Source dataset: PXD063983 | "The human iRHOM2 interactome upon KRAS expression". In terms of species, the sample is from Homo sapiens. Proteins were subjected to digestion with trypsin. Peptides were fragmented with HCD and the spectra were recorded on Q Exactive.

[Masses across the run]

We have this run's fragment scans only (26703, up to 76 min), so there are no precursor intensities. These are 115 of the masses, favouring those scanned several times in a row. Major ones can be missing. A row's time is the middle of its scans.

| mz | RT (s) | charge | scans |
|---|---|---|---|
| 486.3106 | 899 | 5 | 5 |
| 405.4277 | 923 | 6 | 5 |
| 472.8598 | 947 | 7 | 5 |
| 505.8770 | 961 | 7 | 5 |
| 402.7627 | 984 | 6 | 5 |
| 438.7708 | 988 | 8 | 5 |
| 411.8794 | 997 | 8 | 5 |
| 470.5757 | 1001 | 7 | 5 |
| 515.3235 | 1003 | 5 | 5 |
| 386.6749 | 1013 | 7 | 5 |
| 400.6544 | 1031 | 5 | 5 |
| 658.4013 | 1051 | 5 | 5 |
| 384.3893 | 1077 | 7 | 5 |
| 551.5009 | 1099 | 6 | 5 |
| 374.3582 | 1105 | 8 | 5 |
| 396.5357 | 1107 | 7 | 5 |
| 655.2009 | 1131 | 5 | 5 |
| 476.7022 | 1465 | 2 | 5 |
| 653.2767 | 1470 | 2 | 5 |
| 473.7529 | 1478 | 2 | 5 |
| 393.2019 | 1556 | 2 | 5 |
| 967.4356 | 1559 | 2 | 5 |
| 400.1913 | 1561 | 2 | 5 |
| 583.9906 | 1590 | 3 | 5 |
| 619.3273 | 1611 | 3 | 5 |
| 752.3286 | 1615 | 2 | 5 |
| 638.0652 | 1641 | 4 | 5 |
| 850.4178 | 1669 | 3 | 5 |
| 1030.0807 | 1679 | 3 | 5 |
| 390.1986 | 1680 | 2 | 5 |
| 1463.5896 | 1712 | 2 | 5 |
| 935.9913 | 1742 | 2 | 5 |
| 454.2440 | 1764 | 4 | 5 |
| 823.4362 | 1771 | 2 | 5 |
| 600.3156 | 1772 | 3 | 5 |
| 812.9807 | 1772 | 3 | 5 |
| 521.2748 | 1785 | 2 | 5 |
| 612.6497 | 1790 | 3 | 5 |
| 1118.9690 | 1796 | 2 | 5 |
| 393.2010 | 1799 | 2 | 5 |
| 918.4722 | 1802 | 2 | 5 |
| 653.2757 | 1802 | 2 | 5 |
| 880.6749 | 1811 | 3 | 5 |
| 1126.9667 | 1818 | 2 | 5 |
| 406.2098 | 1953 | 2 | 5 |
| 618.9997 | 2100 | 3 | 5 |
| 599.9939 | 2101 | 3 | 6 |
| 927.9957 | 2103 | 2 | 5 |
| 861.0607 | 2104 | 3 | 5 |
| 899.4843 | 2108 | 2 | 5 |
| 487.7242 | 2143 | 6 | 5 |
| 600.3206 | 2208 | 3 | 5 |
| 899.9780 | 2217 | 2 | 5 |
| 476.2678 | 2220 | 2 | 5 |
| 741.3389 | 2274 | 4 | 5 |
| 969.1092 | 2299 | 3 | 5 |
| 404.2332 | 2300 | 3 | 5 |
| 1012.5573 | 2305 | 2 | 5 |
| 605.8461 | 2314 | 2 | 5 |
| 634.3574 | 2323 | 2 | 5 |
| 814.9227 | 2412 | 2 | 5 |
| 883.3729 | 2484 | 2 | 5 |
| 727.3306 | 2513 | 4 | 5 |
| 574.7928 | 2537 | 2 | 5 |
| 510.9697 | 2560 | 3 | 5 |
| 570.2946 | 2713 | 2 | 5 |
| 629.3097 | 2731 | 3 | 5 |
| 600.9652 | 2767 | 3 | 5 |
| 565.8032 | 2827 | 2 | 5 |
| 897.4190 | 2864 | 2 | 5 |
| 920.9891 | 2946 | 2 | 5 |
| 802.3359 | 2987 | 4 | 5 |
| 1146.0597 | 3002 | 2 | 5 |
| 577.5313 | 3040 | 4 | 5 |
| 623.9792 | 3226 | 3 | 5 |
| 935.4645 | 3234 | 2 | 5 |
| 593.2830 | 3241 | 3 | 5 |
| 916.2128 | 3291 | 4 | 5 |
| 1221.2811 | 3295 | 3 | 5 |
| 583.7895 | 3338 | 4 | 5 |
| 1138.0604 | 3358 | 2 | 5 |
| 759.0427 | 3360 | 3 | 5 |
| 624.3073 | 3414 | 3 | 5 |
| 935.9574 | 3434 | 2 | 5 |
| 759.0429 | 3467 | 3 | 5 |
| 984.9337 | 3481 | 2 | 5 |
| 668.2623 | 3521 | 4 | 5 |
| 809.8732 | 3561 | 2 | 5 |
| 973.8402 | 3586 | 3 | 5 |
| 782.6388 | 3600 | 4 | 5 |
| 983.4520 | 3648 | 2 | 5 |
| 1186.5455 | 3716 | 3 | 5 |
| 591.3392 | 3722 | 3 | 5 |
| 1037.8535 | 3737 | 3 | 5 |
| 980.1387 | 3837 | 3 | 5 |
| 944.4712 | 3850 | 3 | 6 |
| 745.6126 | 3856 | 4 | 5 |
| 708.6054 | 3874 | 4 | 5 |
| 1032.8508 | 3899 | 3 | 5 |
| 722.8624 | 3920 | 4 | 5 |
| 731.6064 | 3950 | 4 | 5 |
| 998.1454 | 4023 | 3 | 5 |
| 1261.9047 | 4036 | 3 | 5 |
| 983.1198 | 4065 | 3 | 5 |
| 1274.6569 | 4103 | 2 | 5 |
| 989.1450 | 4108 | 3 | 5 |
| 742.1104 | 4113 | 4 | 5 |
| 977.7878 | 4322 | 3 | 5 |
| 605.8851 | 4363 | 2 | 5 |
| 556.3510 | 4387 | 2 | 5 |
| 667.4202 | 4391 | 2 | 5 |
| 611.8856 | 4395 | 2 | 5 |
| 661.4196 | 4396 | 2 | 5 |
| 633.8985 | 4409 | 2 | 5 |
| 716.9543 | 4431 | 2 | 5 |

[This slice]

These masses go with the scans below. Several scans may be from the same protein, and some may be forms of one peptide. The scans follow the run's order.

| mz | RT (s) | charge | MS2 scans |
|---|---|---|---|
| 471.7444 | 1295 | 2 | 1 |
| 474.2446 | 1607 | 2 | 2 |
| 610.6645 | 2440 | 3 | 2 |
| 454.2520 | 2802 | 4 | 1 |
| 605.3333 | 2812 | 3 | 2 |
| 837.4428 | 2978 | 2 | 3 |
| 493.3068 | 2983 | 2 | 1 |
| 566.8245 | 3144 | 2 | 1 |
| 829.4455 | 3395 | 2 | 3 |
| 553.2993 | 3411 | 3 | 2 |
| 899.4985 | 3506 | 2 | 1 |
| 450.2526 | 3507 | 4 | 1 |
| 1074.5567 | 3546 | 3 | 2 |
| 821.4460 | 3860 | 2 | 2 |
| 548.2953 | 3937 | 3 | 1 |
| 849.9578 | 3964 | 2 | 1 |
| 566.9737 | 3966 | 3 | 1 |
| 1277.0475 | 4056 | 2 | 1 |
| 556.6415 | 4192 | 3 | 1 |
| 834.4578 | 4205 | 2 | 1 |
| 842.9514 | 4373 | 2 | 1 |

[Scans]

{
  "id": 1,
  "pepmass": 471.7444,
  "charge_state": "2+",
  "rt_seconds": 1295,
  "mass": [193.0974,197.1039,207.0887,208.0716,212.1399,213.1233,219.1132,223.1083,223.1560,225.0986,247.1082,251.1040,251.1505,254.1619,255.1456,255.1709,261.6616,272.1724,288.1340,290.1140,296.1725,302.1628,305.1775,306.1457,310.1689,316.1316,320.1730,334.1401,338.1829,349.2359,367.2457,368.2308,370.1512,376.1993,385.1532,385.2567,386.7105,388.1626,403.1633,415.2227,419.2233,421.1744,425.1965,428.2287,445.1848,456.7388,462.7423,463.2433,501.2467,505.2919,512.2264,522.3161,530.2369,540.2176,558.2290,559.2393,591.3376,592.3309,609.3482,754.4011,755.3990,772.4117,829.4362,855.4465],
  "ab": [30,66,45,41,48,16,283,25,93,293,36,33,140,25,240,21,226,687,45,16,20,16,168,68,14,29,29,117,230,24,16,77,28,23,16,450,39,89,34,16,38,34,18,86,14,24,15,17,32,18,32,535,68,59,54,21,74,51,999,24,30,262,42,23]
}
Peak labels:
* 272.1724 = y2+ +PR
* 385.2567 = y3+ +L
* 522.3161 = y4+ +H
* 261.6616 = y4++
* 609.3482 = y5+ +S
* 305.1775 = y5++
* 772.4117 = y6+ +Y
* 386.7105 = y6++
* 829.4362 = y7+ +G
* 415.2227 = y7++
* 334.1401 = b3+ +(+26)-SGY
* 421.1744 = b4+ +S
* 558.2290 = b5+ +H
* 254.1619 = y2-H2O+
* 255.1456 = y2-NH3+
* 367.2457 = y3-H2O+
* 368.2308 = y3-NH3+
* 505.2919 = y4-NH3+
* 591.3376 = y5-H2O+
* 296.1725 = y5-H2O++
* 754.4011 = y6-H2O+
* 316.1316 = b3-H2O+
* 403.1633 = b4-H2O+
* 540.2176 = b5-H2O+
* 306.1457 = a3+
* 530.2369 = a5+
* 462.7423 = precursor-H2O++
* 197.1039 = internal SH-CO
* 207.0887 = internal SH-H2O
* 223.1083 = internal YS-CO
* 223.1560 = internal HL-CO
* 225.0986 = internal SH
* 251.1040 = internal YS
* 251.1505 = internal HL
* 320.1730 = internal SHL-H2O
* 338.1829 = internal SHL
* 370.1512 = internal YSH-H2O
* 388.1626 = internal YSH
* 445.1848 = internal GYSH
* 501.2467 = internal YSHL
Assignment: (+26)-SGYSHLPR 90%
Source protein: Inactive rhomboid protein 2 (RHBDF2, Q6PJF5)

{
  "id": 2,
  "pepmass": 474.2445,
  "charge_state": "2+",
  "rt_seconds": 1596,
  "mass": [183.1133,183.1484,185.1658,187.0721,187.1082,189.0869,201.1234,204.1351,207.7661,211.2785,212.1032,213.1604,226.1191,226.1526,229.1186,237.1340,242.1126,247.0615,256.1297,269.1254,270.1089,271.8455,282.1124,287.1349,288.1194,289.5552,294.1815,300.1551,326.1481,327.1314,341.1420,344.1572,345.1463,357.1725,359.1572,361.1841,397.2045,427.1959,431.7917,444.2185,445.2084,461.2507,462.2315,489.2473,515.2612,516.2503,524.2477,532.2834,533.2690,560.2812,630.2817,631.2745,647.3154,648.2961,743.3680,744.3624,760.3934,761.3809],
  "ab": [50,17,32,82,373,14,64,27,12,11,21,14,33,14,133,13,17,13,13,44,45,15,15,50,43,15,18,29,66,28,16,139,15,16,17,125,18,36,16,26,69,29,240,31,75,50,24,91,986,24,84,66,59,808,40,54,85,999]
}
Peak labels:
* 361.1841 = y3+ +GQ(deam)R
* 462.2315 = y4+ +T
* 533.2690 = y5+ +A
* 648.2961 = y6+ +D
* 761.3809 = y7+ +L
* 187.1082 = b2+ +SV
* 287.1349 = y2-NH3+
* 344.1572 = y3-NH3+
* 444.2185 = y4-H2O+
* 445.2084 = y4-NH3+
* 515.2612 = y5-H2O+
* 630.2817 = y6-H2O+
* 631.2745 = y6-NH3+
* 743.3680 = y7-H2O+
* 397.2045 = b4-H2O+
* 185.1658 = internal VL-CO
* 187.0721 = internal DA
* 201.1234 = internal LD-CO
* 213.1604 = internal VL
* 229.1186 = internal LD
* 270.1089 = internal DAT-H2O
* 288.1194 = internal DAT
* 300.1551 = internal LDA
* 359.1572 = internal ATGQ(deam)
Assignment: SVLDATGQ(deam)R 98%
Source protein: Inactive rhomboid protein 2 (RHBDF2, Q6PJF5)

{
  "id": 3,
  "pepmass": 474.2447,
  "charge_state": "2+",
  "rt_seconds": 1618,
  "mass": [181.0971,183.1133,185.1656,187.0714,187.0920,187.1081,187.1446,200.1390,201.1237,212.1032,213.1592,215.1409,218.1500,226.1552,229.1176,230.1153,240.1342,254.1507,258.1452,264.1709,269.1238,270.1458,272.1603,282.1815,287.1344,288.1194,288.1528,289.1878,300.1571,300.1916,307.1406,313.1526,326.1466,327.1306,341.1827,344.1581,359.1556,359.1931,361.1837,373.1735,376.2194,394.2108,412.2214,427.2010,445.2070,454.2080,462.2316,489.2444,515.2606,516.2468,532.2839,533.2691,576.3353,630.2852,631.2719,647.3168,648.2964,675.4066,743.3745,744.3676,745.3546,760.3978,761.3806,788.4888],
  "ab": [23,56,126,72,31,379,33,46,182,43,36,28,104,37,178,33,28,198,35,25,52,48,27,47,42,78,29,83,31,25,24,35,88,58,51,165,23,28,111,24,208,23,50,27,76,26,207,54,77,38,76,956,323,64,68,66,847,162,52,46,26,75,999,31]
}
Same precursor as scan 2 and at about the same time. Recurring here: that scan's b2+, y3+, y4+, y5+, y6+ and y7+.
Peak labels:
* 361.1837 = y3+ +GQ(deam)R
* 462.2316 = y4+ +T
* 533.2691 = y5+ +A
* 648.2964 = y6+ +D
* 761.3806 = y7+ +L
* 187.1081 = b2+ +SV
* 300.1916 = b3+ +L
* 287.1344 = y2-NH3+
* 344.1581 = y3-NH3+
* 445.2070 = y4-NH3+
* 515.2606 = y5-H2O+
* 516.2468 = y5-NH3+
* 630.2852 = y6-H2O+
* 631.2719 = y6-NH3+
* 743.3745 = y7-H2O+
* 282.1815 = b3-H2O+
* 185.1656 = internal VL-CO
* 187.0714 = internal DA
* 201.1237 = internal LD-CO
* 212.1032 = internal ATG-H2O
* 213.1592 = internal VL
* 229.1176 = internal LD
* 230.1153 = internal ATG
* 288.1194 = internal DAT
* 300.1571 = internal LDA
* 359.1556 = internal ATGQ(deam)
Assignment: SVLDATGQ(deam)R 98%
Source protein: Inactive rhomboid protein 2 (RHBDF2, Q6PJF5)

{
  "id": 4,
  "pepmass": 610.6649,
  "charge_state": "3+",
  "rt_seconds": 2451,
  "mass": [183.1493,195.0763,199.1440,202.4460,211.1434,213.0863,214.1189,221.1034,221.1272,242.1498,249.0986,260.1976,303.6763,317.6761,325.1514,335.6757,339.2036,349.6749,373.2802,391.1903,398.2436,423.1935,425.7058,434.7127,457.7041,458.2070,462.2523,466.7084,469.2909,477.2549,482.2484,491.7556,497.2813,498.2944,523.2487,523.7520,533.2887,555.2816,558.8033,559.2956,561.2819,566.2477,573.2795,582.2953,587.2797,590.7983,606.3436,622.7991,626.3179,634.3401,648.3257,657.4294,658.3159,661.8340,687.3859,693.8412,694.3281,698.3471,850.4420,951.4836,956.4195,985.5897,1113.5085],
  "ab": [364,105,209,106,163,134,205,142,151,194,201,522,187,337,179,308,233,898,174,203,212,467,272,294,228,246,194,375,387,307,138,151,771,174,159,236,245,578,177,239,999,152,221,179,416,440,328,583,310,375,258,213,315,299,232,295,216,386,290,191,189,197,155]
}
Peak labels:
* 260.1976 = y2+ +LK
* 373.2802 = y3+ +L
* 657.4294 = y7+
* 561.2819 = b5+
* 698.3471 = b6+ +H
* 349.6749 = b6++
* 423.1935 = b7++ +M(ox)
* 466.7084 = b8++ +S
* 523.2487 = b9++ +L
* 587.2797 = b10++ +Q
* 622.7991 = b11++ +A
* 658.3159 = b12++ +A
* 693.8412 = b13++ +A
* 497.2813 = b5-CH4SO+
* 634.3401 = b6-CH4SO+
* 457.7041 = b8-H2O++
* 533.2887 = a5+
* 214.1189 = internal AAA
* 458.2070 = b8-H2O++ M+1
Assignment: RM(ox)SVAHM(ox)SLQAAAALLK 99%
Source protein: Inactive rhomboid protein 2 (RHBDF2, Q6PJF5)

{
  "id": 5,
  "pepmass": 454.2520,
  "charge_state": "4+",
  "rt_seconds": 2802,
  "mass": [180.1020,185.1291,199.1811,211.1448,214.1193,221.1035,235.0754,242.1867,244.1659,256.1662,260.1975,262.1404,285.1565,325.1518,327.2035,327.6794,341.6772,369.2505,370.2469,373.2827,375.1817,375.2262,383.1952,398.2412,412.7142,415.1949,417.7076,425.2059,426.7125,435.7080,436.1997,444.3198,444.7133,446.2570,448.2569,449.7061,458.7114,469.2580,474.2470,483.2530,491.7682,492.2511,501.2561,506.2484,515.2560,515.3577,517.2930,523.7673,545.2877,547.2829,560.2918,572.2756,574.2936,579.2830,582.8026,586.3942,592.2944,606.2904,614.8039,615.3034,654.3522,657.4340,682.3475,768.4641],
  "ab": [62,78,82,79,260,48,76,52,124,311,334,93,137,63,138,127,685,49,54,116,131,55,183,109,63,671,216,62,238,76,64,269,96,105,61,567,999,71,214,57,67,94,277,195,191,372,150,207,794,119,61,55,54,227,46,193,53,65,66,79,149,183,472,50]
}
Compared with scan 4, the neutral mass is about 15.99 Da lighter. Shared peaks include scan 4's y2+, y3+ and y7+. Shifted by that mass, divided by the ion's charge: that scan's b5+ to 545.2877, b6+ to 682.3475, b6++ to 341.6772, b7++ to 415.1949, b8++ to 458.7114.
Peak labels:
* 260.1975 = y2+ +LK
* 373.2827 = y3+ +L
* 444.3198 = y4+ +A
* 515.3577 = y5+ +A
* 586.3942 = y6+ +A
* 657.4340 = y7+ +A
* 375.1817 = b3+ +RMS
* 474.2470 = b4+ +V
* 545.2877 = b5+ +A
* 682.3475 = b6+ +H
* 341.6772 = b6++
* 415.1949 = b7++ +M(ox)
* 458.7114 = b8++ +S
* 515.2560 = b9++ +L
* 579.2830 = b10++ +Q
* 614.8039 = b11++ +A
* 242.1867 = y2-H2O+
* 768.4641 = y8-NH3+
* 449.7061 = b8-H2O++
* 506.2484 = b9-H2O++
* 606.2904 = b11-NH3++
* 446.2570 = a4+
* 517.2930 = a5+
* 654.3522 = a6+
* 185.1291 = internal AL
* 214.1193 = internal AAA
* 235.0754 = internal M(ox)S
* 256.1662 = internal AAL
* 285.1565 = internal AAAA
* 327.2035 = internal AAAL
* 369.2505 = internal AALL
* 615.3034 = b11++ M+1
Assignment: RMSVAHM(ox)SLQAAAALLK 99%
Source protein: Inactive rhomboid protein 2 (RHBDF2, Q6PJF5)

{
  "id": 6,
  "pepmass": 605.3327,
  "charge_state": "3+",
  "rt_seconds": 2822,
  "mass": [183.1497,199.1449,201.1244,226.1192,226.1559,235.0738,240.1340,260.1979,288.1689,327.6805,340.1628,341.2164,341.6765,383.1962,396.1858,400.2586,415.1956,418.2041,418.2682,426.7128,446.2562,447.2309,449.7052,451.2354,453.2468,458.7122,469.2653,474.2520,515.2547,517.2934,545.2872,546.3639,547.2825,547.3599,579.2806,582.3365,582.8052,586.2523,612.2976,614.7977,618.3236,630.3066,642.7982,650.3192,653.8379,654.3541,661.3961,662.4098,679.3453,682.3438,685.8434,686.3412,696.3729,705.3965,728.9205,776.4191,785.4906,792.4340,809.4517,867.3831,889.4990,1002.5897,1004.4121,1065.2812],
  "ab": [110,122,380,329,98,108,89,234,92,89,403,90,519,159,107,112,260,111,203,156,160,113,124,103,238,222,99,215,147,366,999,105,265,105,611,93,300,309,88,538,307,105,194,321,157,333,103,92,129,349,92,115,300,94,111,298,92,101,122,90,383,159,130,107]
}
The same neutral mass as scan 5, in a different charge state and at about the same time. Shared peaks include that scan's b6+, b6++, b7++, b8++, b9++, b10++, b11++ and y2+.
Peak labels:
* 260.1979 = y2+ +LK
* 785.4906 = y8+
* 474.2520 = b4+
* 545.2872 = b5+ +A
* 682.3438 = b6+ +H
* 341.6765 = b6++
* 415.1956 = b7++ +M(ox)
* 458.7122 = b8++ +S
* 515.2547 = b9++ +L
* 579.2806 = b10++ +Q
* 614.7977 = b11++ +A
* 650.3192 = b12++ +A
* 685.8434 = b13++ +A
* 449.7052 = b8-H2O++
* 446.2562 = a4+
* 517.2934 = a5+
* 654.3541 = a6+
* 686.3412 = b13++ M+1
Assignment: RMSVAHM(ox)SLQAAAALLK 99%
Source protein: Inactive rhomboid protein 2 (RHBDF2, Q6PJF5)
Likely interfering peptide: DLKPQNLLIDDKGTIK, charge 3, m/z 604.35; its peaks: y4+ 418.2682, y5+ 546.3639, b6+ 696.3729, y7+ 776.4191, b7+ 809.4517, y8+ 889.4990, y9+ 1002.5897

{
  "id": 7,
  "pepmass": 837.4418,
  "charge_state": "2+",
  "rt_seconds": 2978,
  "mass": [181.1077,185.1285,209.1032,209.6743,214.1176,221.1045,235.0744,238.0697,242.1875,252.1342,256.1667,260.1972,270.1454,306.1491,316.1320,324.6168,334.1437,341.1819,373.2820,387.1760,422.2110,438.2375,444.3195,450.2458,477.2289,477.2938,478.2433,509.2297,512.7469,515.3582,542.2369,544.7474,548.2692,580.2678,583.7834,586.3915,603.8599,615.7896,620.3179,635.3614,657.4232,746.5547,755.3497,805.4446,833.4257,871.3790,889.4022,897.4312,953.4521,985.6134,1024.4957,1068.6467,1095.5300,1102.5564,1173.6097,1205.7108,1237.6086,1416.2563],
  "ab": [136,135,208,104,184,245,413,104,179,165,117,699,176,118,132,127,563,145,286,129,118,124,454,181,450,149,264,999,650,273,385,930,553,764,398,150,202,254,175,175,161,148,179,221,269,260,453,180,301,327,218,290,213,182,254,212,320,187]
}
Relative to scan 6, this peptide measures about 140.11 Da lighter. Recurring here: scan 6's y2+. Shifted by that mass, divided by the ion's charge: scan 6's b4+ to 334.1437 (b3+ here), b6+ to 542.2369 (b5+ here), b10++ to 509.2297 (b9++ here), b11++ to 544.7474 (b10++ here), b12++ to 580.2678 (b11++ here).
Peak labels:
* 260.1972 = y2+ +LK
* 373.2820 = y3+ +L
* 444.3195 = y4+ +A
* 515.3582 = y5+ +A
* 586.3915 = y6+ +A
* 657.4232 = y7+ +A
* 985.6134 = y10+ +SLQ
* 635.3614 = y12++ +HM(ox)
* 235.0744 = b2+ +M(ox)S
* 334.1437 = b3+ +V
* 542.2369 = b5+ +AH
* 889.4022 = b8+ +M(ox)SL
* 509.2297 = b9++ +Q
* 544.7474 = b10++ +A
* 580.2678 = b11++ +A
* 615.7896 = b12++ +A
* 242.1875 = y2-H2O+
* 1068.6467 = y11-CH4SO+
* 1205.7108 = y12-CH4SO+
* 270.1454 = b3-CH4SO+
* 316.1320 = b3-H2O+
* 341.1819 = b4-CH4SO+
* 387.1760 = b4-H2O+
* 478.2433 = b5-CH4SO+
* 871.3790 = b8-H2O+
* 953.4521 = b9-CH4SO+
* 1024.4957 = b10-CH4SO+
* 1095.5300 = b11-CH4SO+
* 1237.6086 = b13-CH4SO+
* 306.1491 = a3+
* 805.4446 = precursor-CH4SO++
* 181.1077 = internal AH-CO
* 185.1285 = internal AL
* 209.1032 = internal AH
* 214.1176 = internal AAA
* 256.1667 = internal AAL
Assignment: M(ox)SVAHM(ox)SLQAAAALLK 99%
Source protein: Inactive rhomboid protein 2 (RHBDF2, Q6PJF5)

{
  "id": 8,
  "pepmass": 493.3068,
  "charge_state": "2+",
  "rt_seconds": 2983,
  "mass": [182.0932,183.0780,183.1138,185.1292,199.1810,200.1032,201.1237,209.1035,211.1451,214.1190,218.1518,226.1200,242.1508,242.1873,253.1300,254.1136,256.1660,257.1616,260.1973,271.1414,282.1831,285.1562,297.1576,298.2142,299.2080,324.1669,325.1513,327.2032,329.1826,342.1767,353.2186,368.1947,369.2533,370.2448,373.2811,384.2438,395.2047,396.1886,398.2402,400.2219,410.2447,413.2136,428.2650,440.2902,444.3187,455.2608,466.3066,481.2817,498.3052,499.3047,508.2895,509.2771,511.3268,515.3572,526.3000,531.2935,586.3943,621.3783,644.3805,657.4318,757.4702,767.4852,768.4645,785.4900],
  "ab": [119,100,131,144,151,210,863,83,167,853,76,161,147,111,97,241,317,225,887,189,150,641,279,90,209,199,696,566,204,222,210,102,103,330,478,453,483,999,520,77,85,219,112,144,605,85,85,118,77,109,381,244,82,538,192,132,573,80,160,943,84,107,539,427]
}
Compared with scan 7, this peptide measures about 688.27 Da lighter. Recurring here: that scan's y2+, y3+, y4+, y5+, y6+ and y7+.
Peak labels:
* 260.1973 = y2+ +LK
* 373.2811 = y3+ +L
* 444.3187 = y4+ +A
* 515.3572 = y5+ +A
* 586.3943 = y6+ +A
* 657.4318 = y7+ +A
* 785.4900 = y8+ +Q
* 201.1237 = b2+ +SL
* 329.1826 = b3+ +Q
* 400.2219 = b4+ +A
* 242.1873 = y2-H2O+
* 768.4645 = y8-NH3+
* 183.1138 = b2-H2O+
* 214.1190 = internal AAA
* 256.1660 = internal AAL
* 271.1414 = internal QAA
* 285.1562 = internal AAAA
* 298.2142 = internal ALL
* 327.2032 = internal AAAL
* 342.1767 = internal QAAA
* 369.2533 = internal AALL
Assignment: SLQAAAALLK 99%
Source protein: Inactive rhomboid protein 2 (RHBDF2, Q6PJF5)

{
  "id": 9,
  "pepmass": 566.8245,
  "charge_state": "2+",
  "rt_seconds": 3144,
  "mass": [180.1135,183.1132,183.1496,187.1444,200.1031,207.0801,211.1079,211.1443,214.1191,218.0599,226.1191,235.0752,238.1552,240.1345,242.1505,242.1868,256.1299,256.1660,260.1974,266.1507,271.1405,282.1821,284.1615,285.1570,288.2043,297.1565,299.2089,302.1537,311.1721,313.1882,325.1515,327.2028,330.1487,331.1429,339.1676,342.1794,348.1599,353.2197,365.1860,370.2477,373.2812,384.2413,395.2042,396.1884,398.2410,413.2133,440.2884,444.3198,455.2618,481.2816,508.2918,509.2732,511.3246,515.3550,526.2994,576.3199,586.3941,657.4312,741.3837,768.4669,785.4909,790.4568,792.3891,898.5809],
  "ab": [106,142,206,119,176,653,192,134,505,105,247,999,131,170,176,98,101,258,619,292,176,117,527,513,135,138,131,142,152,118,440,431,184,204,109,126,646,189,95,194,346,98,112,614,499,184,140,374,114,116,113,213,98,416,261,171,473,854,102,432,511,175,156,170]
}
Compared with scan 7, the neutral mass is about 541.23 Da lighter. Shared peaks include scan 7's b2+, y2+, y3+, y4+, y5+, y6+ and y7+. Moved by the same mass: that scan's b8+ to 348.1599 (b3+ here).
Peak labels:
* 260.1974 = y2+ +LK
* 373.2812 = y3+ +L
* 444.3198 = y4+ +A
* 515.3550 = y5+ +A
* 586.3941 = y6+ +A
* 657.4312 = y7+ +A
* 785.4909 = y8+ +Q
* 898.5809 = y9+ +L
* 235.0752 = b2+ +M(ox)S
* 348.1599 = b3+ +L
* 242.1868 = y2-H2O+
* 768.4669 = y8-NH3+
* 284.1615 = b3-CH4SO+
* 330.1487 = b3-H2O+
* 207.0801 = a2+
* 214.1191 = internal AAA
* 256.1660 = internal AAL
* 271.1405 = internal QAA
* 285.1570 = internal AAAA
* 313.1882 = internal LQA
* 327.2028 = internal AAAL
* 342.1794 = internal QAAA
Assignment: M(ox)SLQAAAALLK 99%
Source protein: Inactive rhomboid protein 2 (RHBDF2, Q6PJF5)

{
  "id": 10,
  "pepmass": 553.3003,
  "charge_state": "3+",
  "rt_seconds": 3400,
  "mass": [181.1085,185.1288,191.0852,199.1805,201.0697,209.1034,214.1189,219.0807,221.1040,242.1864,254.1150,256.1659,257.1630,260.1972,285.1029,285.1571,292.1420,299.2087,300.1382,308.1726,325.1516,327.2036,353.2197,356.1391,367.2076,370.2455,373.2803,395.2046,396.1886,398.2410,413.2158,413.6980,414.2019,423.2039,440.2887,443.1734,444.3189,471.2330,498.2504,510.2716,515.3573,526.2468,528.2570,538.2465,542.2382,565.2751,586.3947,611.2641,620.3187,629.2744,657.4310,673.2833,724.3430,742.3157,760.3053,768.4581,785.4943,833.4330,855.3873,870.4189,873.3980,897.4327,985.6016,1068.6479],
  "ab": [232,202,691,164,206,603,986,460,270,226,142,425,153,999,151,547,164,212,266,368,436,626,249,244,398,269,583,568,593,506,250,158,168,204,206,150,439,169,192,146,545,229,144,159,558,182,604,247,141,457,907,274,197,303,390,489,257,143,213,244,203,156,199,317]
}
Compared with scan 7, this peptide measures about 15.99 Da lighter. Recurring here: that scan's y2+, y3+, y4+, y5+, y6+, y7+ and y10+. Moved by the same mass: that scan's b2+ to 219.0807, b5+ to 526.2468, b8+ to 873.3980.
Peak labels:
* 260.1972 = y2+ +LK
* 373.2803 = y3+ +L
* 444.3189 = y4+ +A
* 515.3573 = y5+ +A
* 586.3947 = y6+ +A
* 657.4310 = y7+ +A
* 785.4943 = y8+ +Q
* 985.6016 = y10+ +SL
* 219.0807 = b2+ +MS
* 526.2468 = b5+ +VAH
* 673.2833 = b6+ +M(ox)
* 760.3053 = b7+ +S
* 873.3980 = b8+ +L
* 242.1864 = y2-H2O+
* 768.4581 = y8-NH3+
* 1068.6479 = y11-CH4SO+
* 201.0697 = b2-H2O+
* 300.1382 = b3-H2O+
* 855.3873 = b8-H2O+
* 191.0852 = a2+
* 498.2504 = a5+
* 214.1189 = internal AAA
* 256.1659 = internal AAL
* 285.1571 = internal AAAA
* 308.1726 = internal VAH
* 327.2036 = internal AAAL
* 356.1391 = internal AHM(ox)
* 395.2046 = internal SVAH
* 443.1734 = internal AHM(ox)S
Assignment: MSVAHM(ox)SLQAAAALLK 98%
Source protein: Inactive rhomboid protein 2 (RHBDF2, Q6PJF5)

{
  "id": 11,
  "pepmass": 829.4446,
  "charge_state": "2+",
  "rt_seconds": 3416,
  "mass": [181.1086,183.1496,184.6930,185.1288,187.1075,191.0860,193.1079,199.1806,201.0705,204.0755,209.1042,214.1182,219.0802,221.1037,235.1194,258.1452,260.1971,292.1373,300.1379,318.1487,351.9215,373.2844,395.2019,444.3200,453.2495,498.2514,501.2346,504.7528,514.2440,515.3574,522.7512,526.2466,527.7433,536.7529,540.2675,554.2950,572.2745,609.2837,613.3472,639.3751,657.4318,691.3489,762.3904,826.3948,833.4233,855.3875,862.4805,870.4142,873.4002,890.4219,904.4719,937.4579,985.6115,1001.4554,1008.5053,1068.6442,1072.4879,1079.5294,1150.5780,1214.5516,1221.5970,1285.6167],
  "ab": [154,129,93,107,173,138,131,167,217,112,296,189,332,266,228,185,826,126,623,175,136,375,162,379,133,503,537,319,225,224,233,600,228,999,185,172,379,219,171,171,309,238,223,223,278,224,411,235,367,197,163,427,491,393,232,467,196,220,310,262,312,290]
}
Same neutral mass as scan 10, in a different charge state and at about the same time. Recurring here: that scan's b5+, b8+, y2+, y3+, y4+, y5+, y7+ and y10+.
Peak labels:
* 260.1971 = y2+ +LK
* 373.2844 = y3+ +L
* 444.3200 = y4+ +A
* 515.3574 = y5+ +A
* 657.4318 = y7+ +AA
* 985.6115 = y10+ +SLQ
* 219.0802 = b2+ +MS
* 318.1487 = b3+ +V
* 526.2466 = b5+ +AH
* 873.4002 = b8+ +M(ox)SL
* 1001.4554 = b9+ +Q
* 501.2346 = b9++
* 1072.4879 = b10+ +A
* 536.7529 = b10++
* 572.2745 = b11++ +A
* 1214.5516 = b12+ +A
* 1285.6167 = b13+ +A
* 1068.6442 = y11-CH4SO+
* 201.0705 = b2-H2O+
* 300.1379 = b3-H2O+
* 609.2837 = b6-CH4SO+
* 855.3875 = b8-H2O+
* 937.4579 = b9-CH4SO+
* 527.7433 = b10-H2O++
* 1079.5294 = b11-CH4SO+
* 1150.5780 = b12-CH4SO+
* 191.0860 = a2+
* 498.2514 = a5+
* 181.1086 = internal AH-CO
* 185.1288 = internal AL
* 187.1075 = internal SV
* 209.1042 = internal AH
* 214.1182 = internal AAA
* 258.1452 = internal SVA
Assignment: MSVAHM(ox)SLQAAAALLK 99%
Source protein: Inactive rhomboid protein 2 (RHBDF2, Q6PJF5)

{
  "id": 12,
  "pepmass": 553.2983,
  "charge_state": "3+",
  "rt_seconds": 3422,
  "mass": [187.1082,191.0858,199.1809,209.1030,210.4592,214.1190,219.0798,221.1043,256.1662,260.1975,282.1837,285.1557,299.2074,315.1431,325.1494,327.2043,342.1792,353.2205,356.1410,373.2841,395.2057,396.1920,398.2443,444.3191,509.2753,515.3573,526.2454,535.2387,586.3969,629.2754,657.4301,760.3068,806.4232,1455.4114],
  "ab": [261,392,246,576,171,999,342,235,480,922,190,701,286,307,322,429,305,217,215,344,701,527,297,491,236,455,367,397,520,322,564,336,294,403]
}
The same neutral mass as scan 11, at another charge and at about the same time. Recurring here: that scan's b2+, b5+, y2+, y3+, y4+, y5+ and y7+.
Peak labels:
* 260.1975 = y2+ +LK
* 373.2841 = y3+ +L
* 444.3191 = y4+ +A
* 515.3573 = y5+ +A
* 586.3969 = y6+ +A
* 657.4301 = y7+ +A
* 219.0798 = b2+ +MS
* 526.2454 = b5+ +VAH
* 760.3068 = b7+ +M(ox)S
* 191.0858 = a2+
* 214.1190 = internal AAA
* 256.1662 = internal AAL
* 285.1557 = internal AAAA
* 327.2043 = internal AAAL
* 342.1792 = internal QAAA
* 356.1410 = internal AHM(ox)
* 395.2057 = internal SVAH
Assignment: MSVAHM(ox)SLQAAAALLK 98%
Source protein: Inactive rhomboid protein 2 (RHBDF2, Q6PJF5)

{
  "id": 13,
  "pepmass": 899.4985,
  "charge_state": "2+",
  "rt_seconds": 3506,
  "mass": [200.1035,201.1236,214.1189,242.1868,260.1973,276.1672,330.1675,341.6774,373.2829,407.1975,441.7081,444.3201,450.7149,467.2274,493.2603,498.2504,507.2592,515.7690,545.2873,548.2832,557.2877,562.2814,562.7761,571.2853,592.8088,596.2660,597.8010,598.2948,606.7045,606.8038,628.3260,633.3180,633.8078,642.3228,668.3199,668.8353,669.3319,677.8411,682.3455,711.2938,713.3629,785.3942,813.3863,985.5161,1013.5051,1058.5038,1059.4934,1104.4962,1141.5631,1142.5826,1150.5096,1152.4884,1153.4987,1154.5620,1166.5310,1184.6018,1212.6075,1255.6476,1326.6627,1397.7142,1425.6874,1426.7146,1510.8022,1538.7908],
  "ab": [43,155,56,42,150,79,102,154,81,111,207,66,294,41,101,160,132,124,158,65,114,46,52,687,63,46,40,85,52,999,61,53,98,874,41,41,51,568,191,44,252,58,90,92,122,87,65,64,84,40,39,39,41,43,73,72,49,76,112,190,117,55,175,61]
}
Compared with scan 6, this peptide measures about 15.99 Da lighter. Recurring here: that scan's b5+, b6+ and y2+. Moved by the same mass, divided by the ion's charge: that scan's b8++ to 450.7149, b9++ to 507.2592, b10++ to 571.2853, b11++ to 606.8038, b12++ to 642.3228.
Peak labels:
* 260.1973 = y2+ +LK
* 373.2829 = y3+ +L
* 444.3201 = y4+ +A
* 545.2873 = b5+
* 682.3455 = b6+ +H
* 813.3863 = b7+ +M
* 450.7149 = b8++ +S
* 1013.5051 = b9+ +L
* 507.2592 = b9++
* 1141.5631 = b10+ +Q
* 571.2853 = b10++
* 1212.6075 = b11+ +A
* 606.8038 = b11++
* 642.3228 = b12++ +A
* 677.8411 = b13++ +A
* 713.3629 = b14++ +A
* 1538.7908 = b15+ +L
* 242.1868 = y2-H2O+
* 441.7081 = b8-H2O++
* 498.2504 = b9-H2O++
* 562.2814 = b10-H2O++
* 562.7761 = b10-NH3++
* 597.8010 = b11-H2O++
* 598.2948 = b11-NH3++
* 633.3180 = b12-H2O++
* 633.8078 = b12-NH3++
* 668.8353 = b13-H2O++
* 669.3319 = b13-NH3++
* 785.3942 = a7+
* 985.5161 = a9+
* 1184.6018 = a11+
* 1510.8022 = a15+
* 200.1035 = internal QA
* 201.1236 = internal SL
* 214.1189 = internal AAA
Assignment: RMSVAHMSLQAAAALLK 99%
Source protein: Inactive rhomboid protein 2 (RHBDF2, Q6PJF5)

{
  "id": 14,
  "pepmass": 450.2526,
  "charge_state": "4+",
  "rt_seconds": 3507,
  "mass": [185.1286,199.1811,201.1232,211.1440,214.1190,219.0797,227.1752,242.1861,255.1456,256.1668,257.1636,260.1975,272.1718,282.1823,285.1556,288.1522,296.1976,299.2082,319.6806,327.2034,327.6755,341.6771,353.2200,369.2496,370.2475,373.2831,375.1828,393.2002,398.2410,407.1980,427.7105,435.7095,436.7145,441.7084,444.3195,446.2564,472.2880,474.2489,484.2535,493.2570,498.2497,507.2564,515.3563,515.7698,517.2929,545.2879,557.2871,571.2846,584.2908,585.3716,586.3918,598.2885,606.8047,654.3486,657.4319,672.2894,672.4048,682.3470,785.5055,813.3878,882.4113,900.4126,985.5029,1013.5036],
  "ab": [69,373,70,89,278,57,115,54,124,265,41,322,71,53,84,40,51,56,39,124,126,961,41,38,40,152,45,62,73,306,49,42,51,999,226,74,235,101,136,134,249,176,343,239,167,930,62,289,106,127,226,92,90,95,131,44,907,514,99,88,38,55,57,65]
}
The same neutral mass as scan 13, in a different charge state and at about the same time. The peaks in common include that scan's b7+, b9+, b9++, b10++, b11++, y2+, y3+ and y4+.
Peak labels:
* 260.1975 = y2+ +LK
* 373.2831 = y3+ +L
* 444.3195 = y4+ +A
* 515.3563 = y5+ +A
* 586.3918 = y6+ +A
* 657.4319 = y7+ +A
* 288.1522 = b2+ +RM
* 375.1828 = b3+ +S
* 474.2489 = b4+ +V
* 545.2879 = b5+ +A
* 682.3470 = b6+ +H
* 341.6771 = b6++
* 813.3878 = b7+ +M
* 407.1980 = b7++
* 900.4126 = b8+ +S
* 1013.5036 = b9+ +L
* 507.2564 = b9++
* 571.2846 = b10++ +Q
* 606.8047 = b11++ +A
* 242.1861 = y2-H2O+
* 882.4113 = b8-H2O+
* 441.7084 = b8-H2O++
* 498.2497 = b9-H2O++
* 598.2885 = b11-NH3++
* 446.2564 = a4+
* 517.2929 = a5+
* 654.3486 = a6+
* 985.5029 = a9+
* 185.1286 = internal AL
* 199.1811 = internal LL-CO
* 201.1232 = internal SL
* 214.1190 = internal AAA
* 219.0797 = internal MS
* 227.1752 = internal LL
* 256.1668 = internal AAL
* 285.1556 = internal AAAA
* 327.2034 = internal AAAL
* 369.2496 = internal AALL
Assignment: RMSVAHMSLQAAAALLK 99%
Source protein: Inactive rhomboid protein 2 (RHBDF2, Q6PJF5)

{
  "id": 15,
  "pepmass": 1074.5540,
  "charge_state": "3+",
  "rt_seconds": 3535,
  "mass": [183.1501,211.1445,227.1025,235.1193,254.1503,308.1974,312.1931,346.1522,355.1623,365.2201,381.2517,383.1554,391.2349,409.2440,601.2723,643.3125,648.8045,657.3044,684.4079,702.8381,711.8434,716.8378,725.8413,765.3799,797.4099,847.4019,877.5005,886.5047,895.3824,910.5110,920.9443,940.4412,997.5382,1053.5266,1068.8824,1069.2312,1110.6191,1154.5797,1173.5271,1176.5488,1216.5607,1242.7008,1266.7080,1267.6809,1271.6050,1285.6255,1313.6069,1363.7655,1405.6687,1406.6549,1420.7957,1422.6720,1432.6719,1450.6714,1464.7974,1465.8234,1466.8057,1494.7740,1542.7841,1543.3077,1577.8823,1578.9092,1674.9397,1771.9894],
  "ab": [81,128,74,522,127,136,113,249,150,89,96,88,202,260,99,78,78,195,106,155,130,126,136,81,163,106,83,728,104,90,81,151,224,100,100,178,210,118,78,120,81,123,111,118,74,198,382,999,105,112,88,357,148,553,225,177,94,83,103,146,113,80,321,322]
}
Peak labels:
* 797.4099 = y7+
* 910.5110 = y8+ +L
* 997.5382 = y9+ +S
* 1110.6191 = y10+ +L
* 1266.7080 = y12+ +GV
* 1363.7655 = y13+ +P
* 1464.7974 = y14+ +T
* 1577.8823 = y15+ +L
* 1674.9397 = y16+ +P
* 1771.9894 = y17+ +P
* 886.5047 = y17++
* 1542.7841 = y28++
* 235.1193 = b2+ +HP
* 877.5005 = y17-H2O++
* 346.1522 = b3-H2O+
* 920.9443 = b16-H2O++
* 1422.6720 = b26-NH3++
* 1068.8824 = precursor-NH3+++
* 183.1501 = internal PL-CO
* 211.1445 = internal PL
* 227.1025 = internal PE
* 254.1503 = internal PGV
* 308.1974 = internal PPL
* 312.1931 = internal PLT
* 409.2440 = internal PPLT
Assignment: HPEEM(ox)DRPHAPHPPLTPGVLSLTSFTSVR 90%
Source protein: Inactive rhomboid protein 2 (RHBDF2, Q6PJF5)

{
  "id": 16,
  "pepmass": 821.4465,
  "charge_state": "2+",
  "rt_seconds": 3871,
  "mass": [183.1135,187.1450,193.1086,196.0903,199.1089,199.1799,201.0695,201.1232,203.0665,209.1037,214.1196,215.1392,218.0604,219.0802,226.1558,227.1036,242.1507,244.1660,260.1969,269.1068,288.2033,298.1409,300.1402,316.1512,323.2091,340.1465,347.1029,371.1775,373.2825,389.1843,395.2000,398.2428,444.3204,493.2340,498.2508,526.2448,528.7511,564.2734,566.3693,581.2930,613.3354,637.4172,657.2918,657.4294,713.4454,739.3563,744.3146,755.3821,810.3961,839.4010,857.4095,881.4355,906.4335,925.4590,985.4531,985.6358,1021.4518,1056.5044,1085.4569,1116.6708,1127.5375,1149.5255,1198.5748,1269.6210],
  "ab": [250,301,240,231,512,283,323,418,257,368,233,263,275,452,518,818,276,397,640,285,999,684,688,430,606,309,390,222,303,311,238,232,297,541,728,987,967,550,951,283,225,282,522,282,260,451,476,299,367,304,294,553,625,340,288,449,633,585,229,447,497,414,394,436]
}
Relative to scan 12, the neutral mass is about 15.99 Da lighter. Shared peaks include scan 12's b2+, b5+, y2+, y3+, y4+ and y7+. Moved by the same mass: that scan's b7+ to 744.3146.
Peak labels:
* 260.1969 = y2+ +LK
* 373.2825 = y3+ +L
* 444.3204 = y4+ +A
* 657.4294 = y7+ +AAA
* 219.0802 = b2+ +MS
* 389.1843 = b4+ +VA
* 526.2448 = b5+ +H
* 657.2918 = b6+ +M
* 744.3146 = b7+ +S
* 857.4095 = b8+ +L
* 985.4531 = b9+ +Q
* 493.2340 = b9++
* 1056.5044 = b10+ +A
* 528.7511 = b10++
* 1127.5375 = b11+ +A
* 564.2734 = b11++
* 1198.5748 = b12+ +A
* 1269.6210 = b13+ +A
* 201.0695 = b2-H2O+
* 300.1402 = b3-H2O+
* 371.1775 = b4-H2O+
* 839.4010 = b8-H2O+
* 498.2508 = a5+
* 214.1196 = internal AAA
* 340.1465 = internal AHM
Assignment: MSVAHMSLQAAAALLK 99%
Source protein: Inactive rhomboid protein 2 (RHBDF2, Q6PJF5)

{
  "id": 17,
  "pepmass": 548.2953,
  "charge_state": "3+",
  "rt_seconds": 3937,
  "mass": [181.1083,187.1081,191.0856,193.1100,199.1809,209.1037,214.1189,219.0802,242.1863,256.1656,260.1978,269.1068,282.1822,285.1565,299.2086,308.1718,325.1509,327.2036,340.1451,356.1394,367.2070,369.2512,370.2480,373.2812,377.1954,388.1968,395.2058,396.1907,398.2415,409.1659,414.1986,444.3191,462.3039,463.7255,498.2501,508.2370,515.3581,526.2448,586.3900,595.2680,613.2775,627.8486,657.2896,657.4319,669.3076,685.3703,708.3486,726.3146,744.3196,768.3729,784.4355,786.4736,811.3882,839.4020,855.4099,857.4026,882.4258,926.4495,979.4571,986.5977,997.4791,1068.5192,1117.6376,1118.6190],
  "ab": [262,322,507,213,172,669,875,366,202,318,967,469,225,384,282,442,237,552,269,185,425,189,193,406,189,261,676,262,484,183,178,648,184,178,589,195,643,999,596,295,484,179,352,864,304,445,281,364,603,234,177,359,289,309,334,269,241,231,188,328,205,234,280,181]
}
Compared with scan 16, the neutral mass is about 0.99 Da heavier. The peaks in common include scan 16's b5+, b6+, b7+, b8+, y2+, y3+, y4+ and y7+.
Peak labels:
* 260.1978 = y2+ +LK
* 373.2812 = y3+ +L
* 444.3191 = y4+ +A
* 515.3581 = y5+ +A
* 586.3900 = y6+ +A
* 657.4319 = y7+ +A
* 786.4736 = y8+ +Q(deam)
* 986.5977 = y10+ +SL
* 1117.6376 = y11+ +M
* 627.8486 = y12++ +H
* 219.0802 = b2+ +MS
* 526.2448 = b5+ +VAH
* 657.2896 = b6+ +M
* 744.3196 = b7+ +S
* 857.4026 = b8+ +L
* 242.1863 = y2-H2O+
* 508.2370 = b5-H2O+
* 726.3146 = b7-H2O+
* 191.0856 = a2+
* 498.2501 = a5+
* 214.1189 = internal AAA
* 256.1656 = internal AAL
* 285.1565 = internal AAAA
* 308.1718 = internal VAH
* 327.2036 = internal AAAL
* 340.1451 = internal AHM
* 356.1394 = internal HMS
* 369.2512 = internal AALL
* 395.2058 = internal SVAH
Assignment: MSVAHMSLQ(deam)AAAALLK 99%
Source protein: Inactive rhomboid protein 2 (RHBDF2, Q6PJF5)

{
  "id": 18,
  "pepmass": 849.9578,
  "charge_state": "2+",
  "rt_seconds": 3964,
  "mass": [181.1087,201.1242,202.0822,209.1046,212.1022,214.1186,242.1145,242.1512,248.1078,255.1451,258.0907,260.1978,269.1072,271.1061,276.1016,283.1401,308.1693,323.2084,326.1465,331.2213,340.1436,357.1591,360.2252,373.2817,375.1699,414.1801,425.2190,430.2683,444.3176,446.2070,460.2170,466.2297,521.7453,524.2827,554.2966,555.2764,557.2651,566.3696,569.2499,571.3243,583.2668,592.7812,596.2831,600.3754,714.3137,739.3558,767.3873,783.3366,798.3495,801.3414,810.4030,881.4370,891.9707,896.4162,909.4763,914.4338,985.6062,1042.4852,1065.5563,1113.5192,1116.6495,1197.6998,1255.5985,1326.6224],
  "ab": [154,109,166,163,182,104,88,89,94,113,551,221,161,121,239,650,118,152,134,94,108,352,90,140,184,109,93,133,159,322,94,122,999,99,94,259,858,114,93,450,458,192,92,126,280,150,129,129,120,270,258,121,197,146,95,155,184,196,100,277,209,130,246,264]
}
Against scan 16, the neutral mass is about 57.02 Da heavier. Shared peaks include scan 16's y2+, y3+ and y4+. Shifted by that mass: that scan's b2+ to 276.1016, b4+ to 446.2070, b5+ to 583.2668, b6+ to 714.3137, b7+ to 801.3414.
Peak labels:
* 260.1978 = y2+ +LK
* 373.2817 = y3+ +L
* 444.3176 = y4+ +A
* 985.6062 = y10+
* 1116.6495 = y11+ +M
* 276.1016 = b2+ +(cam)-MS
* 375.1699 = b3+ +V
* 446.2070 = b4+ +A
* 583.2668 = b5+ +H
* 714.3137 = b6+ +M
* 801.3414 = b7+ +S
* 914.4338 = b8+ +L
* 1042.4852 = b9+ +Q
* 521.7453 = b9++
* 1113.5192 = b10+ +A
* 557.2651 = b10++
* 592.7812 = b11++ +A
* 1255.5985 = b12+ +A
* 1326.6224 = b13+ +A
* 258.0907 = b2-H2O+
* 357.1591 = b3-H2O+
* 783.3366 = b7-H2O+
* 896.4162 = b8-H2O+
* 248.1078 = a2+
* 181.1087 = internal AH-CO
* 201.1242 = internal SL
* 209.1046 = internal AH
* 214.1186 = internal AAA
* 242.1512 = internal LQ
* 269.1072 = internal HM
* 340.1436 = internal AHM
Assignment: (cam)-MSVAHMSLQAAAALLK 65%; or M(cam)SVAHMSLQAAAALLK 10%
Too few site-determining ions to place the modification firmly.
Source protein: Inactive rhomboid protein 2 (RHBDF2, Q6PJF5), if the peptide is right

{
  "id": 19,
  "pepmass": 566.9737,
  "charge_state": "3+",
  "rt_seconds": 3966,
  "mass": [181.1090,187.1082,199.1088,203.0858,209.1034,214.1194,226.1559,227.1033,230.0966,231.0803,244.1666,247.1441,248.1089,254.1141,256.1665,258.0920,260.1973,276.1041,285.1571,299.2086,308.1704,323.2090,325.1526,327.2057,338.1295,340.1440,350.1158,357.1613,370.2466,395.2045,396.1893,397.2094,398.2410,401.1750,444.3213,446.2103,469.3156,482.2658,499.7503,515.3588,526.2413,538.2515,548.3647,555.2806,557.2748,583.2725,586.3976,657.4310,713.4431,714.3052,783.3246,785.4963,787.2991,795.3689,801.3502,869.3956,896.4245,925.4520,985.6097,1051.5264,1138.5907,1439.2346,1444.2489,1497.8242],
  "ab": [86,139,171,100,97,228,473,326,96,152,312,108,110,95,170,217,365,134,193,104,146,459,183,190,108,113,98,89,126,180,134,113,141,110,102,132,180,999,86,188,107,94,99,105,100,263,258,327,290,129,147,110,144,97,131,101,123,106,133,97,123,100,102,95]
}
Compared with scan 16, the neutral mass is about 57.02 Da heavier. Shared peaks include scan 16's y2+, y4+ and y7+. Moved by the same mass: scan 16's b2+ to 276.1041, b4+ to 446.2103, b5+ to 583.2725, b6+ to 714.3052, b7+ to 801.3502.
Peak labels:
* 260.1973 = y2+ +LK
* 444.3213 = y4+ +AL
* 515.3588 = y5+ +A
* 586.3976 = y6+ +A
* 657.4310 = y7+ +A
* 785.4963 = y8+ +Q
* 985.6097 = y10+ +SL
* 276.1041 = b2+ +(cam)-MS
* 446.2103 = b4+ +VA
* 583.2725 = b5+ +H
* 714.3052 = b6+ +M
* 801.3502 = b7+ +S
* 401.1750 = b7++
* 557.2748 = b10++ +LQA
* 258.0920 = b2-H2O+
* 357.1613 = b3-H2O+
* 783.3246 = b7-H2O+
* 896.4245 = b8-H2O+
* 248.1089 = a2+
* 214.1194 = internal AAA
* 256.1665 = internal AAL
* 285.1571 = internal AAAA
* 327.2057 = internal AAAL
* 340.1440 = internal AHM
* 395.2045 = internal SVAH
Assignment: (cam)-MSVAHMSLQAAAALLK 55%; or M(cam)SVAHMSLQAAAALLK 20%
Too few site-determining ions to place the modification firmly.
Source protein: Inactive rhomboid protein 2 (RHBDF2, Q6PJF5), if the peptide is right

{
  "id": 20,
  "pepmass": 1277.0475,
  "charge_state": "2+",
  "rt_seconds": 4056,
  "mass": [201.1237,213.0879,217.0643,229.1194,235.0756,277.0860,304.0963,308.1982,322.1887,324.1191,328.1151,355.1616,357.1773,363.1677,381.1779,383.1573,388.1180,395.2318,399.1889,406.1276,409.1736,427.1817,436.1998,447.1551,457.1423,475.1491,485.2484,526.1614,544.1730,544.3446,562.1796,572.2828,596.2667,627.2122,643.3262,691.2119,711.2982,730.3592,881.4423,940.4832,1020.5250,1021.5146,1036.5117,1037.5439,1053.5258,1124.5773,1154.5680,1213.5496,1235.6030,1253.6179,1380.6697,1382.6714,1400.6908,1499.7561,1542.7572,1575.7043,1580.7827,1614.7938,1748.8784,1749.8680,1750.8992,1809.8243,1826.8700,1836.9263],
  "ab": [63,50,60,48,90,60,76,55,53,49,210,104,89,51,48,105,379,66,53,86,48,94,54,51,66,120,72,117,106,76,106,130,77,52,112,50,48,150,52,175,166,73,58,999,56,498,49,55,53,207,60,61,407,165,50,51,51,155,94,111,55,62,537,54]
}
Peak labels:
* 322.1887 = y2+ +FR
* 485.2484 = y3+ +Y
* 572.2828 = y4+ +S
* 643.3262 = y5+ +A
* 730.3592 = y6+ +S
* 940.4832 = y8+ +PL
* 1037.5439 = y9+ +P
* 1124.5773 = y10+ +S
* 1253.6179 = y11+ +E
* 1400.6908 = y12+ +F
* 1499.7561 = y13+ +V
* 1614.7938 = y14+ +D
* 1826.8700 = y16+ +PD
* 406.1276 = b3+ +EEM(ox)
* 1020.5250 = y9-NH3+
* 1235.6030 = y11-H2O+
* 1382.6714 = y12-H2O+
* 1809.8243 = y16-NH3+
* 388.1180 = b3-H2O+
* 475.1491 = b4-H2O+
* 562.1796 = b5-H2O+
* 201.1237 = internal LS
* 213.0879 = internal PD
* 217.0643 = internal M(ox)S-H2O
* 235.0756 = internal M(ox)S
* 277.0860 = internal EM(ox)
* 308.1982 = internal PPL
* 328.1151 = internal PDD
* 395.2318 = internal SPPL
* 409.1736 = internal SASY
* 427.1817 = internal PDDV
* 447.1551 = internal SM(ox)PD
Assignment: EEM(ox)SSM(ox)PDDVFESPPLSASYFR 99%
Source protein: Inactive rhomboid protein 2 (RHBDF2, Q6PJF5)

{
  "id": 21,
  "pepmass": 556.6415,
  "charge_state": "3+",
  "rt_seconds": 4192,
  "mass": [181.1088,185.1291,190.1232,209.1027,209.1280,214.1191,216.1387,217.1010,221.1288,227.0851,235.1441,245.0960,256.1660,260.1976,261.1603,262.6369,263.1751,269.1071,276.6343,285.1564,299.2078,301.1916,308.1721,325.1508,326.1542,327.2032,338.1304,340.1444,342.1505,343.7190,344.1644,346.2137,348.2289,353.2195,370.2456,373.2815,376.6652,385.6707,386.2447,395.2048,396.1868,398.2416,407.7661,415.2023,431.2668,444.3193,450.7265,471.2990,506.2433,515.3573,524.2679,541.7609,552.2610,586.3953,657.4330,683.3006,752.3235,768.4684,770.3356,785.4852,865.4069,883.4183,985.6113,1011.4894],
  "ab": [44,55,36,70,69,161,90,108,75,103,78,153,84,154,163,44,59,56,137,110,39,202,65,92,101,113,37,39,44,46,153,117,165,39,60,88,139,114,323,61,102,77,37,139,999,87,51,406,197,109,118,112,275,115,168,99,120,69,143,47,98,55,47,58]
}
Compared with scan 16, this peptide measures about 26.02 Da heavier. Shared peaks include scan 16's y2+, y3+, y4+ and y7+. Shifted by that mass: scan 16's b4+ to 415.2023, b5+ to 552.2610, b6+ to 683.3006, b7+ to 770.3356, b8+ to 883.4183.
Peak labels:
* 260.1976 = y2+ +LK
* 373.2815 = y3+ +L
* 444.3193 = y4+ +A
* 515.3573 = y5+ +A
* 586.3953 = y6+ +A
* 657.4330 = y7+ +A
* 785.4852 = y8+ +Q
* 985.6113 = y10+ +SL
* 245.0960 = b2+ +(+26)-MS
* 344.1644 = b3+ +V
* 415.2023 = b4+ +A
* 552.2610 = b5+ +H
* 276.6343 = b5++
* 683.3006 = b6+ +M
* 342.1505 = b6++
* 770.3356 = b7+ +S
* 385.6707 = b7++
* 883.4183 = b8+ +L
* 506.2433 = b9++ +Q
* 541.7609 = b10++ +A
* 768.4684 = y8-NH3+
* 227.0851 = b2-H2O+
* 326.1542 = b3-H2O+
* 752.3235 = b7-H2O+
* 376.6652 = b7-H2O++
* 865.4069 = b8-H2O+
* 217.1010 = a2+
* 524.2679 = a5+
* 181.1088 = internal AH-CO
* 185.1291 = internal AL
* 209.1027 = internal AH
* 214.1191 = internal AAA
* 256.1660 = internal AAL
* 269.1071 = internal HM
* 285.1564 = internal AAAA
* 308.1721 = internal VAH
* 327.2032 = internal AAAL
* 340.1444 = internal AHM
* 395.2048 = internal SVAH
Assignment: (+26)-MSVAHMSLQAAAALLK 70%
Source protein: Inactive rhomboid protein 2 (RHBDF2, Q6PJF5), if the peptide is right

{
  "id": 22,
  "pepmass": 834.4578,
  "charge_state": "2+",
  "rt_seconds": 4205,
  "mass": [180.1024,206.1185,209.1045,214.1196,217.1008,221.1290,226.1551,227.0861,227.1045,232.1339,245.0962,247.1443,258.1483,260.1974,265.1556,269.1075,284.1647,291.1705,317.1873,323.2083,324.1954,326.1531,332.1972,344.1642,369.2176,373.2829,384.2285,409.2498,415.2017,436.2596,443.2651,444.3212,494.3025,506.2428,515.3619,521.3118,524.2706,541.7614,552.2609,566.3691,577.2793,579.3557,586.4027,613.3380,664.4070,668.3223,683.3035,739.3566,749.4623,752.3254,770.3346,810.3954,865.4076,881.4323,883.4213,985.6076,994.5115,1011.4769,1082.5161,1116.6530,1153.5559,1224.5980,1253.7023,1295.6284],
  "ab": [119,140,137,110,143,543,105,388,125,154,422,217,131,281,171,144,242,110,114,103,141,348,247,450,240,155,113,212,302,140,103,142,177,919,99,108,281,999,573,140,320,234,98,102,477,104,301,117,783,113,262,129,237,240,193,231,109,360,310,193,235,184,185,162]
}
Relative to scan 16, this peptide measures about 26.02 Da heavier. Recurring here: that scan's y2+, y3+ and y4+. Shifted by that mass: scan 16's b2+ to 245.0962, b4+ to 415.2017, b5+ to 552.2609, b6+ to 683.3035, b7+ to 770.3346.
Peak labels:
* 260.1974 = y2+ +LK
* 373.2829 = y3+ +L
* 444.3212 = y4+ +A
* 515.3619 = y5+ +A
* 985.6076 = y10+
* 1116.6530 = y11+ +M
* 1253.7023 = y12+ +H
* 245.0962 = b2+ +(+26)-MS
* 344.1642 = b3+ +V
* 415.2017 = b4+ +A
* 552.2609 = b5+ +H
* 683.3035 = b6+ +M
* 770.3346 = b7+ +S
* 883.4213 = b8+ +L
* 1011.4769 = b9+ +Q
* 506.2428 = b9++
* 1082.5161 = b10+ +A
* 541.7614 = b10++
* 1153.5559 = b11+ +A
* 577.2793 = b11++
* 1224.5980 = b12+ +A
* 1295.6284 = b13+ +A
* 227.0861 = b2-H2O+
* 326.1531 = b3-H2O+
* 752.3254 = b7-H2O+
* 865.4076 = b8-H2O+
* 217.1008 = a2+
* 524.2706 = a5+
* 209.1045 = internal AH
* 214.1196 = internal AAA
* 269.1075 = internal HM
* 384.2285 = internal LQAA
Assignment: (+26)-MSVAHMSLQAAAALLK 85%
Source protein: Inactive rhomboid protein 2 (RHBDF2, Q6PJF5)

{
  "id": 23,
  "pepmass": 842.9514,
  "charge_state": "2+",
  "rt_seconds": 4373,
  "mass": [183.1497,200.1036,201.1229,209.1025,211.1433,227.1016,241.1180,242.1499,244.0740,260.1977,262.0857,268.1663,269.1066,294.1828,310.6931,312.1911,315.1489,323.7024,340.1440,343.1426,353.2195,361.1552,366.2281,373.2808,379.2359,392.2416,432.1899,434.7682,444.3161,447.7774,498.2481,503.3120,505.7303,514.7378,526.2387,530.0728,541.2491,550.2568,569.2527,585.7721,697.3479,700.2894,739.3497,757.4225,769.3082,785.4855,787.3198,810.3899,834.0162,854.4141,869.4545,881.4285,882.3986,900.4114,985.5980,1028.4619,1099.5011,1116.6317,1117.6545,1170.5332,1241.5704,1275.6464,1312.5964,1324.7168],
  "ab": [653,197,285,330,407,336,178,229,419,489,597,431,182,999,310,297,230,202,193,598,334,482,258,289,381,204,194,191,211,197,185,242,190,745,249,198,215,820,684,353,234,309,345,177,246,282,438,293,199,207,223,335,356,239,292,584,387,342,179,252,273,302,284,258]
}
Compared with scan 16, the neutral mass is about 43.01 Da heavier. The peaks in common include that scan's y2+, y3+ and y4+. Moved by the same mass: that scan's b2+ to 262.0857, b4+ to 432.1899, b5+ to 569.2527, b6+ to 700.2894, b7+ to 787.3198.
Peak labels:
* 260.1977 = y2+ +LK
* 373.2808 = y3+ +L
* 444.3161 = y4+ +A
* 785.4855 = y8+
* 985.5980 = y10+ +SL
* 1116.6317 = y11+ +M
* 1324.7168 = y13+ +AH
* 262.0857 = b2+ +(carb)-MS
* 361.1552 = b3+ +V
* 432.1899 = b4+ +A
* 569.2527 = b5+ +H
* 700.2894 = b6+ +M
* 787.3198 = b7+ +S
* 900.4114 = b8+ +L
* 1028.4619 = b9+ +Q
* 514.7378 = b9++
* 1099.5011 = b10+ +A
* 550.2568 = b10++
* 1170.5332 = b11+ +A
* 585.7721 = b11++
* 1241.5704 = b12+ +A
* 1312.5964 = b13+ +A
* 244.0740 = b2-H2O+
* 343.1426 = b3-H2O+
* 769.3082 = b7-H2O+
* 882.3986 = b8-H2O+
* 505.7303 = b9-H2O++
* 541.2491 = b10-H2O++
* 200.1036 = internal QA
* 201.1229 = internal SL
* 209.1025 = internal AH
* 242.1499 = internal LQ
* 269.1066 = internal HM
* 340.1440 = internal AHM
Assignment: (carb)-MSVAHMSLQAAAALLK 85%
Source protein: Inactive rhomboid protein 2 (RHBDF2, Q6PJF5)

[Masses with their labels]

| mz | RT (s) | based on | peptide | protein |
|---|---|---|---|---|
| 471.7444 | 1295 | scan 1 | (+26)-SGYSHLPR | RHBDF2 |
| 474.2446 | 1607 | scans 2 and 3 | SVLDATGQ(deam)R | RHBDF2 |
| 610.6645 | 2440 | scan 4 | RM(ox)SVAHM(ox)SLQAAAALLK | RHBDF2 |
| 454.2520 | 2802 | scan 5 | RMSVAHM(ox)SLQAAAALLK | RHBDF2 |
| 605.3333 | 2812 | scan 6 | RMSVAHM(ox)SLQAAAALLK | RHBDF2 |
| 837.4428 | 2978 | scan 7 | M(ox)SVAHM(ox)SLQAAAALLK | RHBDF2 |
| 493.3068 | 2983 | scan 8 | SLQAAAALLK | RHBDF2 |
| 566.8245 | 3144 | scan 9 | M(ox)SLQAAAALLK | RHBDF2 |
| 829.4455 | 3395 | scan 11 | MSVAHM(ox)SLQAAAALLK | RHBDF2 |
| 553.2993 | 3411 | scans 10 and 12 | MSVAHM(ox)SLQAAAALLK | RHBDF2 |
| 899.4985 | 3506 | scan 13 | RMSVAHMSLQAAAALLK | RHBDF2 |
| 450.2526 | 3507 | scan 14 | RMSVAHMSLQAAAALLK | RHBDF2 |
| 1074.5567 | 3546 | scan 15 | HPEEM(ox)DRPHAPHPPLTPGVLSLTSFTSVR | RHBDF2 |
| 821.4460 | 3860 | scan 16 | MSVAHMSLQAAAALLK | RHBDF2 |
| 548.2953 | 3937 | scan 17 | MSVAHMSLQ(deam)AAAALLK | RHBDF2 |
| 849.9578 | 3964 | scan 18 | (cam)-MSVAHMSLQAAAALLK (uncertain) | RHBDF2, if the peptide is right |
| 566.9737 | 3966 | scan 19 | (cam)-MSVAHMSLQAAAALLK (uncertain) | RHBDF2, if the peptide is right |
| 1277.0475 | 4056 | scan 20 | EEM(ox)SSM(ox)PDDVFESPPLSASYFR | RHBDF2 |
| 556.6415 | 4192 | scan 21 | (+26)-MSVAHMSLQAAAALLK (uncertain) | RHBDF2, if the peptide is right |
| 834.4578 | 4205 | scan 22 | (+26)-MSVAHMSLQAAAALLK | RHBDF2 |
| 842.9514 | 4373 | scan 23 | (carb)-MSVAHMSLQAAAALLK | RHBDF2 |

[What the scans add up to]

- Scans 1, 2, 3, 4, 5, 6, 7, 8, 9, 10, 11, 12, 13, 14, 15, 16, 17, 20, 22 and 23: 8 peptides of Inactive rhomboid protein 2 (RHBDF2, Q6PJF5). These scans cover residues 198-234, 237-253, 256-264 and 297-318 of its 856 residues. Scans 18, 19 and 21 may belong here too.